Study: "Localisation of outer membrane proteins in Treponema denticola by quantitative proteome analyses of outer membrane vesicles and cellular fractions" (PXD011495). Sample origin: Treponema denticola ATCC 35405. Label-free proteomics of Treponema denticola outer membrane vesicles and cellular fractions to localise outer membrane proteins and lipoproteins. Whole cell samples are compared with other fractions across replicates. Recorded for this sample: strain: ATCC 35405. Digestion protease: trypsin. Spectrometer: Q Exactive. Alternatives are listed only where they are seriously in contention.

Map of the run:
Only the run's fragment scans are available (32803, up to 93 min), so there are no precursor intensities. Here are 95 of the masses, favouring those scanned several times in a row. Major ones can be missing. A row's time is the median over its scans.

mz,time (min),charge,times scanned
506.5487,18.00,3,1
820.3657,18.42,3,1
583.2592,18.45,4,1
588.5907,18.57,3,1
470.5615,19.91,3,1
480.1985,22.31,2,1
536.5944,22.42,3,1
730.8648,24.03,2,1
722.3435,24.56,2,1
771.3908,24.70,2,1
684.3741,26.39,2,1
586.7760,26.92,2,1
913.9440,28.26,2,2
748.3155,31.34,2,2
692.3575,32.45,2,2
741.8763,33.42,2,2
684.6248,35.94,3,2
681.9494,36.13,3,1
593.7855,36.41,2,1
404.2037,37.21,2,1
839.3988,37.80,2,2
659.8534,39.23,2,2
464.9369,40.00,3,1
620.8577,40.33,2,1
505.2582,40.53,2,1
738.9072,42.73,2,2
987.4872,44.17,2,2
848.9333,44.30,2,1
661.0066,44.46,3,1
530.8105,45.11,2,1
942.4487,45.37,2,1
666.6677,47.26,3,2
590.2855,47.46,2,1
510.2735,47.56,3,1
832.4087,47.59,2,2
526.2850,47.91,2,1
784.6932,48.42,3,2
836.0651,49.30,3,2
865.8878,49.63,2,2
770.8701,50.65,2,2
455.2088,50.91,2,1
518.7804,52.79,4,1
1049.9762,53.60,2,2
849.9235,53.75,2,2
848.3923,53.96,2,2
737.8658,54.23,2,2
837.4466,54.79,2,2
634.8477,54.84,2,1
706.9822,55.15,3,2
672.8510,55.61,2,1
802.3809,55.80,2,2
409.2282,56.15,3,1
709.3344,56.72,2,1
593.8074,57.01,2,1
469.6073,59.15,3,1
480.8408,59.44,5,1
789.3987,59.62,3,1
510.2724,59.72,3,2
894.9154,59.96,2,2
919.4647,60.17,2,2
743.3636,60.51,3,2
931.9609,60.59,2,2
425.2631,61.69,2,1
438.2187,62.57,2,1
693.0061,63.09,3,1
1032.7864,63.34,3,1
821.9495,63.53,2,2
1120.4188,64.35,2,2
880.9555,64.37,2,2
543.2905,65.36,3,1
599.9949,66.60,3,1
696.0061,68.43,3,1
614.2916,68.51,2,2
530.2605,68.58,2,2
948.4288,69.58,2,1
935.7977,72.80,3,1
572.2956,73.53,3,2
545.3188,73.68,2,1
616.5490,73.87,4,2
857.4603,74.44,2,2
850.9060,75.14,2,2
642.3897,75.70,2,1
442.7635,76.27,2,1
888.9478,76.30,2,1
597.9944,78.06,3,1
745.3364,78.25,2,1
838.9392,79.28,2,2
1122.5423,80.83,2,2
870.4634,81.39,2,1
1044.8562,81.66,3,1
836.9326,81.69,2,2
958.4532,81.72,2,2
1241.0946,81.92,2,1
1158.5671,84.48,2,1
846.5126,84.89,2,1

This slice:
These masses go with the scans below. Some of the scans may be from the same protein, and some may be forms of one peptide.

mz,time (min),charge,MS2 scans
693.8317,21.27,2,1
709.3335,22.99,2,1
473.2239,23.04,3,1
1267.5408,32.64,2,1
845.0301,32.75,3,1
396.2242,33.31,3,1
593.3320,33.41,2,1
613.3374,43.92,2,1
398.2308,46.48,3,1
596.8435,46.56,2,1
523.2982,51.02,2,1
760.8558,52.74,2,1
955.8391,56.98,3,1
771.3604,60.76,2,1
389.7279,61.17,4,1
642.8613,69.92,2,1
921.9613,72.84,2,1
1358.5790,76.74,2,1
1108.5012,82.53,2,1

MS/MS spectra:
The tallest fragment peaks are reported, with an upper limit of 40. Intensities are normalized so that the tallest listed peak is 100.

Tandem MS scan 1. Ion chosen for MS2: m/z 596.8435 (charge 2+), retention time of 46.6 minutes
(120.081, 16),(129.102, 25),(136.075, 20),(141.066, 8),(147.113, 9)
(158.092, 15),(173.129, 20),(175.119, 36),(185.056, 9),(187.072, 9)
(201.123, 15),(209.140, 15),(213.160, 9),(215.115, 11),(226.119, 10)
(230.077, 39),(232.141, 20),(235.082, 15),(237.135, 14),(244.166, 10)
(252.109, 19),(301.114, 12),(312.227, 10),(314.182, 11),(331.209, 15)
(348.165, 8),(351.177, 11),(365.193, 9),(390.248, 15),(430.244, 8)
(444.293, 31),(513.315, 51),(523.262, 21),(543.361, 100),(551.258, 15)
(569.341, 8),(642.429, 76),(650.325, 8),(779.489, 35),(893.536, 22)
Sequence: ADINHVVLVGR
Confidence: 0.99
Protein: Single-stranded DNA-binding protein (ssb, Q73M33)
Peak identities: 175.12: y1+, 232.14: y2+, 331.21: y3+, 444.29: y4+, 543.36: y5+, 642.43: y6+, 779.49: y7+, 390.25: y7++, 893.54: y8+, 187.07: b2+, 551.26: b5+, 650.33: b6+, 158.09: y1-NH3+, 215.12: y2-NH3+, 314.18: y3-NH3+, 523.26: a5+, 209.14: internal-HV-CO, 213.16: internal-VL, 237.14: internal-HV, 252.11: internal-NH, 312.23: internal-VVL, 351.18: internal-NHV, 365.19: internal-INH

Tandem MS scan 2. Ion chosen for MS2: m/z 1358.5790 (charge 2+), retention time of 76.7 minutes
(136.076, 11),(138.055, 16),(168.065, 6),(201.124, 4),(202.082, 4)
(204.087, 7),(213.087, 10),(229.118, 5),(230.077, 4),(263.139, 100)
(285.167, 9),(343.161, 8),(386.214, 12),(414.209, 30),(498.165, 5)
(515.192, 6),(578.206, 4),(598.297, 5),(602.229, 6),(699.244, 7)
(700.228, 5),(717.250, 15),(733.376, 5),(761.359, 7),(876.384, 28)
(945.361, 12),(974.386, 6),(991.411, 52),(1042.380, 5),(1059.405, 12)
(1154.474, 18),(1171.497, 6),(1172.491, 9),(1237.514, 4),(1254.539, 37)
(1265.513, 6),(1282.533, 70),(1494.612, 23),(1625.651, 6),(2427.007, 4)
Sequence: RQEPSYDDYQPDMGNSDLDNIPF
Confidence: 0.99
Protein: Single-stranded DNA-binding protein (ssb, Q73M33)
Peak identities: 263.14: y2+, 285.17: b2+, 414.21: b3+, 598.30: b5+, 761.36: b6+, 876.38: b7+, 991.41: b8+, 1154.47: b9+, 1282.53: b10+, 1494.61: b12+, 1625.65: b13+, 974.39: b8-NH3+, 1265.51: b10-NH3+, 386.21: a3+, 1254.54: a10+, 201.12: internal-DL-CO, 202.08: internal-NS, 213.09: internal-PD, 229.12: internal-DL, 230.08: internal-DN, 343.16: internal-LDN, 515.19: internal-PDMGN, 578.21: internal-PSYDD, 136.08: immonium Y

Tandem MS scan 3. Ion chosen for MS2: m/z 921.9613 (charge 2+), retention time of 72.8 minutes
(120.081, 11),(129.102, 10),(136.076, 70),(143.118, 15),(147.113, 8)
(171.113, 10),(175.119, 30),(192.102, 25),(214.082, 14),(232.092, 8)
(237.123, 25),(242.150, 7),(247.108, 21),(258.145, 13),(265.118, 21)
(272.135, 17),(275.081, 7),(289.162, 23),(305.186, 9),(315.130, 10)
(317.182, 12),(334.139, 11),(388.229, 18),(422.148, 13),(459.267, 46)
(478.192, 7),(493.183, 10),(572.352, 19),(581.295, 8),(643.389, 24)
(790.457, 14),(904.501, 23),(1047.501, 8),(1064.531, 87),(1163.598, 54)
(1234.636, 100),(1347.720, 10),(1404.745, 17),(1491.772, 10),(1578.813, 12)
Sequence: YTSSGIAVC(+57.02)NFAIAVNR
Confidence: 0.99
Protein: Single-stranded DNA-binding protein (ssb, Q73M33)
Peak identities: 175.12: y1+, 289.16: y2+, 388.23: y3+, 459.27: y4+, 572.35: y5+, 643.39: y6+, 790.46: y7+, 904.50: y8+, 1064.53: y9+, 1163.60: y10+, 1234.64: y11+, 1347.72: y12+, 1404.75: y13+, 1491.77: y14+, 1578.81: y15+, 265.12: b2+, 272.14: y2-NH3+, 1047.50: y9-NH3+, 247.11: b2-H2O+, 334.14: b3-H2O+, 478.19: b5-H2O+, 237.12: a2+, 143.12: internal-GI-CO, 171.11: internal-GI, 214.08: internal-SSG-H2O, 232.09: internal-SSG, 242.15: internal-GIA, 258.15: internal-SGI, 275.08: internal-C(+57.02)N, 422.15: internal-C(+57.02)NF, 493.18: internal-C(+57.02)NFA, 120.08: immonium F, 136.08: immonium Y

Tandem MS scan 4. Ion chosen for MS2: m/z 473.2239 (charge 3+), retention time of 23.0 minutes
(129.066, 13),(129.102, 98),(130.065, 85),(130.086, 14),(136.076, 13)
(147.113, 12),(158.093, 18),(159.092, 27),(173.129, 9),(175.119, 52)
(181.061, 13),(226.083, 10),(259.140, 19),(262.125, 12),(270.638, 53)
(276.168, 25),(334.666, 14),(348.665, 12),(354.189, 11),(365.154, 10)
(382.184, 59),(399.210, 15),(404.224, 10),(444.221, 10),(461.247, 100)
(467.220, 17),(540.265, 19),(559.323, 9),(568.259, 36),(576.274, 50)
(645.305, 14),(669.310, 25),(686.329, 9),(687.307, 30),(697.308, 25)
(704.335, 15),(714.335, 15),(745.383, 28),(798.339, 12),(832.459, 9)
Sequence: QNRWEQDGQTR
Confidence: 0.99
Protein: Single-stranded DNA-binding protein (ssb, Q73M33)
Peak identities: 175.12: y1+, 276.17: y2+, 404.22: y3+, 461.25: y4+, 576.27: y5+, 704.34: y6+, 645.31: y10++, 399.21: b3+, 714.34: b5+, 158.09: y1-NH3+, 259.14: y2-NH3+, 444.22: y4-NH3+, 686.33: y6-H2O+, 687.31: y6-NH3+, 226.08: b2-NH3+, 382.18: b3-NH3+, 568.26: b4-NH3+, 697.31: b5-NH3+, 348.67: b5-H2O++, 467.22: parent-H2O+++, 159.09: immonium W

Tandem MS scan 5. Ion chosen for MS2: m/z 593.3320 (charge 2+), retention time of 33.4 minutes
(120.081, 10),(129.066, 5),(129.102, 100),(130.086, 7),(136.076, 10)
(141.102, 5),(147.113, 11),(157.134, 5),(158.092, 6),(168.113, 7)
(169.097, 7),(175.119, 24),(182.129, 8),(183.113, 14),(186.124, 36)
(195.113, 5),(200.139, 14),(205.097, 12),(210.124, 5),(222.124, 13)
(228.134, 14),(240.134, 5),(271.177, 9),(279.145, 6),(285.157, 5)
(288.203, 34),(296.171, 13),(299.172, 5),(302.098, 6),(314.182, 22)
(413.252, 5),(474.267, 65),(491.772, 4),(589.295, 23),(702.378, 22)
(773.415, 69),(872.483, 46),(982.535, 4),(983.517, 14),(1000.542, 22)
Sequence: GKQVAIDGELR
Confidence: 0.99
Protein: Single-stranded DNA-binding protein (ssb, Q73M33)
Peak identities: 175.12: y1+, 288.20: y2+, 474.27: y4+, 589.30: y5+, 702.38: y6+, 773.42: y7+, 872.48: y8+, 1000.54: y9+, 186.12: b2+, 314.18: b3+, 413.25: b4+, 158.09: y1-NH3+, 271.18: y2-NH3+, 982.54: y9-H2O+, 983.52: y9-NH3+, 491.77: y9-H2O++, 168.11: b2-H2O+, 169.10: b2-NH3+, 296.17: b3-H2O+, 200.14: internal-QV-CO, 228.13: internal-QV, 299.17: internal-QVA, 302.10: internal-DGE

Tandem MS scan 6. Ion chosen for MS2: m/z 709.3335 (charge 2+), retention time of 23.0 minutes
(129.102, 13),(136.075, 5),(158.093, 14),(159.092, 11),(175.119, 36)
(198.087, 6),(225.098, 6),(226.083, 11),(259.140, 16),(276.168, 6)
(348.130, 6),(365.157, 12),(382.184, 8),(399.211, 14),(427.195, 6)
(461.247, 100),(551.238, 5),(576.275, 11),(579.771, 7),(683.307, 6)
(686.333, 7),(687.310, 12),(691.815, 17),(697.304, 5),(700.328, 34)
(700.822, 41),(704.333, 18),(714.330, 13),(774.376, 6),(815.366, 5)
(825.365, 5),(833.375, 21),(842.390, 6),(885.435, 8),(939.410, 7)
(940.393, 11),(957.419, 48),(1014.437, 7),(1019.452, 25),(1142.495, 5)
Same neutral mass as scan 4, at another charge and at about the same time. Shared peaks include scan 4's b3+, b5+, y1+, y2+, y4+, y5+ and y6+.
Sequence: QNRWEQDGQTR
Confidence: 0.99
Protein: Single-stranded DNA-binding protein (ssb, Q73M33)
Peak identities: 175.12: y1+, 276.17: y2+, 461.25: y4+, 576.28: y5+, 704.33: y6+, 833.38: y7+, 1019.45: y8+, 399.21: b3+, 714.33: b5+, 842.39: b6+, 957.42: b7+, 1014.44: b8+, 1142.50: b9+, 158.09: y1-NH3+, 259.14: y2-NH3+, 687.31: y6-NH3+, 815.37: y7-H2O+, 579.77: y9-NH3++, 225.10: b2-H2O+, 226.08: b2-NH3+, 382.18: b3-NH3+, 697.30: b5-NH3+, 825.37: b6-NH3+, 939.41: b7-H2O+, 940.39: b7-NH3+, 686.33: a5+, 700.33: parent-H2O++, 700.82: parent-NH3++, 159.09: immonium W

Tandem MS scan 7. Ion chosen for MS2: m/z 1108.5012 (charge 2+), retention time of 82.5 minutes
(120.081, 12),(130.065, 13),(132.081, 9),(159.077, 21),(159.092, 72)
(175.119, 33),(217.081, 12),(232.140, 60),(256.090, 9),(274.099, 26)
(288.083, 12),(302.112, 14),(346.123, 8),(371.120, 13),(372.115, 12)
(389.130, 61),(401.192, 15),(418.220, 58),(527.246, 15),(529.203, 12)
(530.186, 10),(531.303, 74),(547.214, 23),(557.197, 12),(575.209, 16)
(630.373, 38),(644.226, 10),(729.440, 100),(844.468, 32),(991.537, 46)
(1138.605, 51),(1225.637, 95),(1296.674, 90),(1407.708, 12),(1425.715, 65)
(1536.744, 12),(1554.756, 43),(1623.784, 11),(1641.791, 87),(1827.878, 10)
Sequence: TGDDWSEEASFFDVVLWGR
Confidence: 0.99
Protein: Single-stranded DNA-binding protein (ssb, Q73M33)
Peak identities: 175.12: y1+, 232.14: y2+, 418.22: y3+, 531.30: y4+, 630.37: y5+, 729.44: y6+, 844.47: y7+, 991.54: y8+, 1138.61: y9+, 1225.64: y10+, 1296.67: y11+, 1425.72: y12+, 1554.76: y13+, 1641.79: y14+, 1827.88: y15+, 159.08: b2+, 389.13: b4+, 575.21: b5+, 401.19: y3-NH3+, 1407.71: y12-H2O+, 1536.74: y13-H2O+, 1623.78: y14-H2O+, 256.09: b3-H2O+, 371.12: b4-H2O+, 557.20: b5-H2O+, 644.23: b6-H2O+, 547.21: a5+, 217.08: internal-SE, 288.08: internal-GDD, 302.11: internal-DW, 346.12: internal-SEE, 120.08: immonium F, 159.09: immonium W

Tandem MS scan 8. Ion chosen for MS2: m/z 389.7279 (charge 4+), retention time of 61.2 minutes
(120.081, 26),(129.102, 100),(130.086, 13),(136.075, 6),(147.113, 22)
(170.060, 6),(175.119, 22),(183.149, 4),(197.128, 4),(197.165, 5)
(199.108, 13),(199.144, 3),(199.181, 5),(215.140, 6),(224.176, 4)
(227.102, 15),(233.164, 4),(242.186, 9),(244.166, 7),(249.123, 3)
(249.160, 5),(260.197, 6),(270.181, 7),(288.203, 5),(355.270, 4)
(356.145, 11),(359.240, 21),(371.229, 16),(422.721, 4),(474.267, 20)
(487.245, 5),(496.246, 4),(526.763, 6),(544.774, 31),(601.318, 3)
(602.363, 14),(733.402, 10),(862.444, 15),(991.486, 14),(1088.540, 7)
Sequence: ILKLPEEMKDALR
Confidence: 0.99
Protein: ParB family protein (TDE_0606, Q73Q38)
Peak identities: 175.12: y1+, 288.20: y2+, 359.24: y3+, 474.27: y4+, 602.36: y5+, 733.40: y6+, 862.44: y7+, 991.49: y8+, 496.25: y8++, 1088.54: y9+, 544.77: y9++, 601.32: y10++, 355.27: b3+, 422.72: y7-H2O++, 487.25: y8-H2O++, 199.18: a2+, 356.15: internal-PEE

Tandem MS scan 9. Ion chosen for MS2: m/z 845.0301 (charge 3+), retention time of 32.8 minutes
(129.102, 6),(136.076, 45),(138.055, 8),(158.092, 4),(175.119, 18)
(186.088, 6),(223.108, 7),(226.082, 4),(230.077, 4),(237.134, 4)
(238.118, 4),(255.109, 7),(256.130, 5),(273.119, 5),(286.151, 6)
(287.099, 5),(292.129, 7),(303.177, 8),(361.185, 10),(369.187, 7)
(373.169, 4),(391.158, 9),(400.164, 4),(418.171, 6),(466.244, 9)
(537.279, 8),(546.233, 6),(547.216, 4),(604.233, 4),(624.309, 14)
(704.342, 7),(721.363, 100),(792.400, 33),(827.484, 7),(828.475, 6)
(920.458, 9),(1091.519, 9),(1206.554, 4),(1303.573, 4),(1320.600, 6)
Sequence: QGSYQGGGNNSYNDGNQAPSAYQR
Confidence: 0.99
Protein: Single-stranded DNA-binding protein (ssb, Q73M33)
Peak identities: 175.12: y1+, 303.18: y2+, 466.24: y3+, 537.28: y4+, 624.31: y5+, 721.36: y6+, 361.19: y6++, 792.40: y7+, 920.46: y8+, 1091.52: y10+, 1206.55: y11+, 1320.60: y12+, 186.09: b2+, 273.12: b3+, 286.15: y2-NH3+, 704.34: y6-NH3+, 1303.57: y12-NH3+, 255.11: b3-H2O+, 418.17: b4-H2O+, 546.23: b5-H2O+, 547.22: b5-NH3+, 604.23: b6-NH3+, 158.09: a2+, 230.08: internal-ND, 238.12: internal-APS-H2O, 256.13: internal-APS, 287.10: internal-NDG, 292.13: internal-YQ, 136.08: immonium Y

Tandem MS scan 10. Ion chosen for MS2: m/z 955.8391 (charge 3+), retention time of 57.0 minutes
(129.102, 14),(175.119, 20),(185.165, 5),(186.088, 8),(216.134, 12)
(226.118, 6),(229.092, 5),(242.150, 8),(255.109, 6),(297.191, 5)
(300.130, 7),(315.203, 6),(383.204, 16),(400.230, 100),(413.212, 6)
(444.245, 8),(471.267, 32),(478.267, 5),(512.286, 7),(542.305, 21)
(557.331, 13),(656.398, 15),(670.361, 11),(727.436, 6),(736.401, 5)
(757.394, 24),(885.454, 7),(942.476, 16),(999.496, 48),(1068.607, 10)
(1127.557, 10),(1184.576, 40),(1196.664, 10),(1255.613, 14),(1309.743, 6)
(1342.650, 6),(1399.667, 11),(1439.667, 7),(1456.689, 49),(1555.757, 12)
Sequence: SKVEIVANNIQLVGGSAGQGGQSQAAPQR with an M+1 precursor
Confidence: 0.99
Protein: Single-stranded DNA-binding protein (ssb, Q73M33)
Peak identities: 175.12: y1+, 400.23: y3+, 471.27: y4+, 542.31: y5+, 670.36: y6+, 757.39: y7+, 885.45: y8+, 942.48: y9+, 999.50: y10+, 1127.56: y11+, 1184.58: y12+, 1255.61: y13+, 1342.65: y14+, 1399.67: y15+, 1456.69: y16+, 1555.76: y17+, 216.13: b2+, 315.20: b3+, 444.25: b4+, 557.33: b5+, 656.40: b6+, 727.44: b7+, 478.27: b9++, 1068.61: b10+, 1196.66: b11+, 1309.74: b12+, 383.20: y3-NH3+, 1439.67: y16-NH3+, 297.19: b3-H2O+, 186.09: internal-AN, 226.12: internal-PQ, 229.09: internal-NN, 242.15: internal-IQ, 300.13: internal-ANN, 413.21: internal-ANNI

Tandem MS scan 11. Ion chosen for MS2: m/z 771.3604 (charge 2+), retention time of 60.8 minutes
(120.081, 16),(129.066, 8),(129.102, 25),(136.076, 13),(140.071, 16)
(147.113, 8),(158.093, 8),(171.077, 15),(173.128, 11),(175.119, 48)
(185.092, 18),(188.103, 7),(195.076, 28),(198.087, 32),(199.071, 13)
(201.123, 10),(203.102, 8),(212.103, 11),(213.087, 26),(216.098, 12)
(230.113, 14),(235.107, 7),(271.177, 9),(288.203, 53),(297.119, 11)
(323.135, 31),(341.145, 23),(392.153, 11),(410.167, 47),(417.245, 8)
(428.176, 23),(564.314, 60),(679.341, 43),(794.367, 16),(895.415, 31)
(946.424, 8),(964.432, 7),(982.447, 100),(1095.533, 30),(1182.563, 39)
Sequence: ETQSLSTDDFELR with an M+1 precursor
Confidence: 0.99
Protein: ParB family protein (TDE_0606, Q73Q38)
Peak identities: 175.12: y1+, 288.20: y2+, 417.25: y3+, 564.31: y4+, 679.34: y5+, 794.37: y6+, 895.42: y7+, 982.45: y8+, 1095.53: y9+, 1182.56: y10+, 158.09: y1-NH3+, 271.18: y2-NH3+, 964.43: y8-H2O+, 213.09: b2-H2O+, 341.15: b3-H2O+, 428.18: b4-H2O+, 203.10: a2+, 173.13: internal-SL-CO, 188.10: internal-QS-CO, 198.09: internal-QS-H2O, 201.12: internal-SL, 212.10: internal-TQ-H2O, 216.10: internal-QS, 230.11: internal-TQ, 120.08: immonium F

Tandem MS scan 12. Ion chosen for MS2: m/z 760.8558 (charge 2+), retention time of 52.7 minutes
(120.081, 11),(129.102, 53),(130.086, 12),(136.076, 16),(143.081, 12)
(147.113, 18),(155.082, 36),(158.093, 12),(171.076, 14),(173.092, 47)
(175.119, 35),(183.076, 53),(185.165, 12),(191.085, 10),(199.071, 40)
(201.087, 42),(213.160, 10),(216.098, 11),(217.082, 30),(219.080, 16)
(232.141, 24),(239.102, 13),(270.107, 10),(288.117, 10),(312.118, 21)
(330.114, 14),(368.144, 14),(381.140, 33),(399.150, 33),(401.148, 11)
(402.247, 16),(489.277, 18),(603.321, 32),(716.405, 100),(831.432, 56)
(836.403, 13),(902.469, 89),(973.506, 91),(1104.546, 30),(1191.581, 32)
Sequence: EAESMAADLNSGIGR
Confidence: 0.99
Protein: ParB family protein (TDE_0606, Q73Q38)
Peak identities: 175.12: y1+, 232.14: y2+, 402.25: y4+, 489.28: y5+, 603.32: y6+, 716.41: y7+, 831.43: y8+, 902.47: y9+, 973.51: y10+, 1104.55: y11+, 1191.58: y12+, 201.09: b2+, 158.09: y1-NH3+, 183.08: b2-H2O+, 312.12: b3-H2O+, 399.15: b4-H2O+, 173.09: a2+, 143.08: internal-AA, 191.09: internal-SM-CO, 199.07: internal-ES-H2O, 217.08: internal-ES, 219.08: internal-SM, 270.11: internal-AES-H2O, 288.12: internal-AES

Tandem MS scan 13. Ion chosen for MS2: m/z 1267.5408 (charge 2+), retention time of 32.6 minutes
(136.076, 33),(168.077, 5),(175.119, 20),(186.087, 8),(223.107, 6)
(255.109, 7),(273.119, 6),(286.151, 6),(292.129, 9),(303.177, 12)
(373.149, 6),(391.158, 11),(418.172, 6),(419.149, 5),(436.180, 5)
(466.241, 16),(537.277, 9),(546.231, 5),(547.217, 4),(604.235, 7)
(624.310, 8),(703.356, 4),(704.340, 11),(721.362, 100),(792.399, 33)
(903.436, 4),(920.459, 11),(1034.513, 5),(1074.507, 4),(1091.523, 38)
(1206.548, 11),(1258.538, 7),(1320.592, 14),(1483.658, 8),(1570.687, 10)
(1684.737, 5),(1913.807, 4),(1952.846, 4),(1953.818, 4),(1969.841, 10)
Sequence: QGSYQGGGNNSYNDGNQAPSAYQR with an M+1 precursor
Confidence: 0.98
Protein: Single-stranded DNA-binding protein (ssb, Q73M33)
Peak identities: 175.12: y1+, 303.18: y2+, 466.24: y3+, 537.28: y4+, 624.31: y5+, 721.36: y6+, 792.40: y7+, 920.46: y8+, 1091.52: y10+, 1206.55: y11+, 1320.59: y12+, 1483.66: y13+, 1570.69: y14+, 1684.74: y15+, 1969.84: y19+, 186.09: b2+, 273.12: b3+, 436.18: b4+, 286.15: y2-NH3+, 703.36: y6-H2O+, 704.34: y6-NH3+, 903.44: y8-NH3+, 168.08: b2-H2O+, 255.11: b3-H2O+, 418.17: b4-H2O+, 546.23: b5-H2O+, 547.22: b5-NH3+, 604.24: b6-NH3+, 292.13: internal-YQ, 373.15: internal-GNNS, 136.08: immonium Y

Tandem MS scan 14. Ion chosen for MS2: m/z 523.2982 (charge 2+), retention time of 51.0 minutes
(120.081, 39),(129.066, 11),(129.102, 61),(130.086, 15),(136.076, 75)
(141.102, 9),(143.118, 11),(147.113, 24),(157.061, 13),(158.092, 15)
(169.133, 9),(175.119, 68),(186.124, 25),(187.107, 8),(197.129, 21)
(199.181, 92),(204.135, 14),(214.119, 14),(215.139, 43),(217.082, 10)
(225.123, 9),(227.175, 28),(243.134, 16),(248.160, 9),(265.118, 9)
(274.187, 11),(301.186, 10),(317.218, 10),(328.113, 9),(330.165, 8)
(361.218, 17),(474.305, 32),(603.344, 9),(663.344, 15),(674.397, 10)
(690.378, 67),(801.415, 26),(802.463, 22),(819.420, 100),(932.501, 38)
Sequence: ILESELSVR
Confidence: 0.99
Protein: ParB family protein (TDE_0606, Q73Q38)
Peak identities: 175.12: y1+, 274.19: y2+, 361.22: y3+, 474.31: y4+, 603.34: y5+, 690.38: y6+, 819.42: y7+, 932.50: y8+, 227.18: b2+, 158.09: y1-NH3+, 801.42: y7-H2O+, 199.18: a2+, 187.11: internal-SV, 215.14: internal-LE-CO, 217.08: internal-ES, 225.12: internal-LE-H2O, 243.13: internal-LE, 330.17: internal-LES

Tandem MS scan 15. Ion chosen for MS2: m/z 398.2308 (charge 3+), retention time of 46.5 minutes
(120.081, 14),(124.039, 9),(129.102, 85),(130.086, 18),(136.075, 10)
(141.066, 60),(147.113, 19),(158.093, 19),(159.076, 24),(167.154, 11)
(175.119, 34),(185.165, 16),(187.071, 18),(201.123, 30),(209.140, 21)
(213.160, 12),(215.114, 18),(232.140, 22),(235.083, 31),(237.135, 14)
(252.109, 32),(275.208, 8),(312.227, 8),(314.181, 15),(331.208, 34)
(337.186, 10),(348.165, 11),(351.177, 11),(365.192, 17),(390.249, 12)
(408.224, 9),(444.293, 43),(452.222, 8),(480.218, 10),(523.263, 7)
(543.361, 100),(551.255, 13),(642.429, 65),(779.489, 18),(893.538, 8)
The same neutral mass as scan 1, at another charge and at about the same time. Shared peaks include scan 1's y2+, y3+, y4+, y5+, y6+, y7+, y7++ and y8+.
Sequence: ADINHVVLVGR
Confidence: 0.99
Protein: Single-stranded DNA-binding protein (ssb, Q73M33)
Peak identities: 175.12: y1+, 232.14: y2+, 331.21: y3+, 444.29: y4+, 543.36: y5+, 642.43: y6+, 779.49: y7+, 390.25: y7++, 893.54: y8+, 187.07: b2+, 551.26: b5+, 158.09: y1-NH3+, 215.11: y2-NH3+, 314.18: y3-NH3+, 159.08: a2+, 523.26: a5+, 185.17: internal-VL-CO, 209.14: internal-HV-CO, 213.16: internal-VL, 237.14: internal-HV, 252.11: internal-NH, 312.23: internal-VVL, 351.18: internal-NHV, 365.19: internal-INH, 480.22: internal-DINH

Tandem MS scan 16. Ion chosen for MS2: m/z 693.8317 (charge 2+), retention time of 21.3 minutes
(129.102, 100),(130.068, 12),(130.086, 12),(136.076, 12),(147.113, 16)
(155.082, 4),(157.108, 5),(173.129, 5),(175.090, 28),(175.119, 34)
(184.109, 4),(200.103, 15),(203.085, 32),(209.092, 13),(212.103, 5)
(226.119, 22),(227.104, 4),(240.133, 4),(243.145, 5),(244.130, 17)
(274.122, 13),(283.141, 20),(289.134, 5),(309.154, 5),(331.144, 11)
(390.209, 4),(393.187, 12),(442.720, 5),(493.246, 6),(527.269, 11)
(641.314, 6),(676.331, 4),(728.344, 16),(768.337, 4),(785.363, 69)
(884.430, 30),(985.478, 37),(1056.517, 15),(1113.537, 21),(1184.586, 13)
Sequence: unknown

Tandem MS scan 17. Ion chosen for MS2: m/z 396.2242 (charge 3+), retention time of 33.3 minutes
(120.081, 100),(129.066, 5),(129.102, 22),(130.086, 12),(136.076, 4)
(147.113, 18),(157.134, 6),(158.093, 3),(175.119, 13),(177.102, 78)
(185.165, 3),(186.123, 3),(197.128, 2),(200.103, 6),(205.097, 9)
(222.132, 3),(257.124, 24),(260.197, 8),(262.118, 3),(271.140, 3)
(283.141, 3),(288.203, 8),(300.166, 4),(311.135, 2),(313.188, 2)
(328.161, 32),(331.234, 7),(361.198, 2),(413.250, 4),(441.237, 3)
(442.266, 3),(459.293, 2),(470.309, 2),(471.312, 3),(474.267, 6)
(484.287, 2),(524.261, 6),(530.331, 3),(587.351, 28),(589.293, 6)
Sequence: GKQVAIDGELR with an M+1 precursor
Confidence: 0.90
Protein: Single-stranded DNA-binding protein (ssb, Q73M33)
Peak identities: 175.12: y1+, 288.20: y2+, 474.27: y4+, 589.29: y5+, 186.12: b2+, 413.25: b4+, 484.29: b5+, 158.09: y1-NH3+

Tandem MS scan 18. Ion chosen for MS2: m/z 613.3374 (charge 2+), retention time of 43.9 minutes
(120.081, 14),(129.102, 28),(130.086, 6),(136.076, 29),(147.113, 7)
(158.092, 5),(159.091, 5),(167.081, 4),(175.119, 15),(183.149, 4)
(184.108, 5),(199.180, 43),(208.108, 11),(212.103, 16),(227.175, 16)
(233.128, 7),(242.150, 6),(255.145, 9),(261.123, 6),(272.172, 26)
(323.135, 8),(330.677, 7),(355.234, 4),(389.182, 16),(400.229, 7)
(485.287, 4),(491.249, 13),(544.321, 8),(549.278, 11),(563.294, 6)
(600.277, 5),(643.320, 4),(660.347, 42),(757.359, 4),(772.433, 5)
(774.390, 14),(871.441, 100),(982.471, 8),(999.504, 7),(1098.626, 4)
Sequence: LLQPNPYQPR
Confidence: 0.99
Protein: ParB family protein (TDE_0606, Q73Q38)
Peak identities: 175.12: y1+, 272.17: y2+, 400.23: y3+, 563.29: y4+, 660.35: y5+, 330.68: y5++, 774.39: y6+, 871.44: y7+, 999.50: y8+, 227.18: b2+, 355.23: b3+, 158.09: y1-NH3+, 255.15: y2-NH3+, 643.32: y5-NH3+, 757.36: y6-NH3+, 982.47: y8-NH3+, 199.18: a2+, 184.11: internal-PN-CO, 212.10: internal-PN, 233.13: internal-PY-CO, 242.15: internal-LQ, 261.12: internal-PY, 389.18: internal-PYQ, 600.28: internal-PNPYQ, 136.08: immonium Y

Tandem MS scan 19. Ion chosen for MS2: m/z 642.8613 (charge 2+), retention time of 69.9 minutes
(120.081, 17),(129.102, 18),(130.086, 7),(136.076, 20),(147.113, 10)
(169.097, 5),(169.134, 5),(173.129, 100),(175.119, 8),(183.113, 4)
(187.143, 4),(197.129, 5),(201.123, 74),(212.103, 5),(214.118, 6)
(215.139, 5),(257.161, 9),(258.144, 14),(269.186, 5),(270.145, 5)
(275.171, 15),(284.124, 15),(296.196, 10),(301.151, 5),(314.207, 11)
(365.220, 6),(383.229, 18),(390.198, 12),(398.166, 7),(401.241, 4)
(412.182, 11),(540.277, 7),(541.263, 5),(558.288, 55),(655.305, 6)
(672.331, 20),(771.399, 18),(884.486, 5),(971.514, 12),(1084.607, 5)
Sequence: SLLSIVNPADQK
Confidence: 0.99
Protein: ParB family protein (TDE_0606, Q73Q38)
Peak identities: 147.11: y1+, 275.17: y2+, 390.20: y3+, 558.29: y5+, 672.33: y6+, 771.40: y7+, 884.49: y8+, 971.51: y9+, 1084.61: y10+, 201.12: b2+, 314.21: b3+, 401.24: b4+, 129.10: y1-H2O+, 130.09: y1-NH3+, 257.16: y2-H2O+, 258.14: y2-NH3+, 540.28: y5-H2O+, 541.26: y5-NH3+, 655.31: y6-NH3+, 183.11: b2-H2O+, 296.20: b3-H2O+, 383.23: b4-H2O+, 173.13: a2+, 169.10: internal-PA, 212.10: internal-NP, 214.12: internal-VN, 284.12: internal-PAD, 398.17: internal-NPAD, 412.18: internal-PADQ

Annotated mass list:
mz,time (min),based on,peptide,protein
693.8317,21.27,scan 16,unassigned,-
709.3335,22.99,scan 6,QNRWEQDGQTR,ssb
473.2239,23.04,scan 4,QNRWEQDGQTR,ssb
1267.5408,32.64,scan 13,QGSYQGGGNNSYNDGNQAPSAYQR with an M+1 precursor,ssb
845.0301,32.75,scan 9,QGSYQGGGNNSYNDGNQAPSAYQR,ssb
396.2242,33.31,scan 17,GKQVAIDGELR with an M+1 precursor,ssb
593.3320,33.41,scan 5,GKQVAIDGELR,ssb
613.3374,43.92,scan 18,LLQPNPYQPR,ParB family protein (Q73Q38)
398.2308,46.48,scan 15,ADINHVVLVGR,ssb
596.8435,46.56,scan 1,ADINHVVLVGR,ssb
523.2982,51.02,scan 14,ILESELSVR,ParB family protein (Q73Q38)
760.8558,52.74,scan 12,EAESMAADLNSGIGR,ParB family protein (Q73Q38)
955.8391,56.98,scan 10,SKVEIVANNIQLVGGSAGQGGQSQAAPQR with an M+1 precursor,ssb
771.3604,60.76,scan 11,ETQSLSTDDFELR with an M+1 precursor,ParB family protein (Q73Q38)
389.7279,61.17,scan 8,ILKLPEEMKDALR,ParB family protein (Q73Q38)
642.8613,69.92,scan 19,SLLSIVNPADQK,ParB family protein (Q73Q38)
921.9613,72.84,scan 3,YTSSGIAVC(+57.02)NFAIAVNR,ssb
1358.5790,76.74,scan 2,RQEPSYDDYQPDMGNSDLDNIPF,ssb
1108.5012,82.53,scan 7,TGDDWSEEASFFDVVLWGR,ssb

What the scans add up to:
- Scans 1, 2, 3, 4, 5, 6, 7, 9, 10, 13, 15 and 17: 8 peptides of Single-stranded DNA-binding protein (ssb, Q73M33). These scans cover residues 2-12, 21-37, 41-59 and 71-168 of its 168 residues.
- Scans 8, 11, 12, 14, 18 and 19: 6 peptides of ParB family protein (TDE_0606, Q73Q38). These scans cover residues 41-50, 170-182, 193-204, 210-233 and 241-253 of its 297 residues.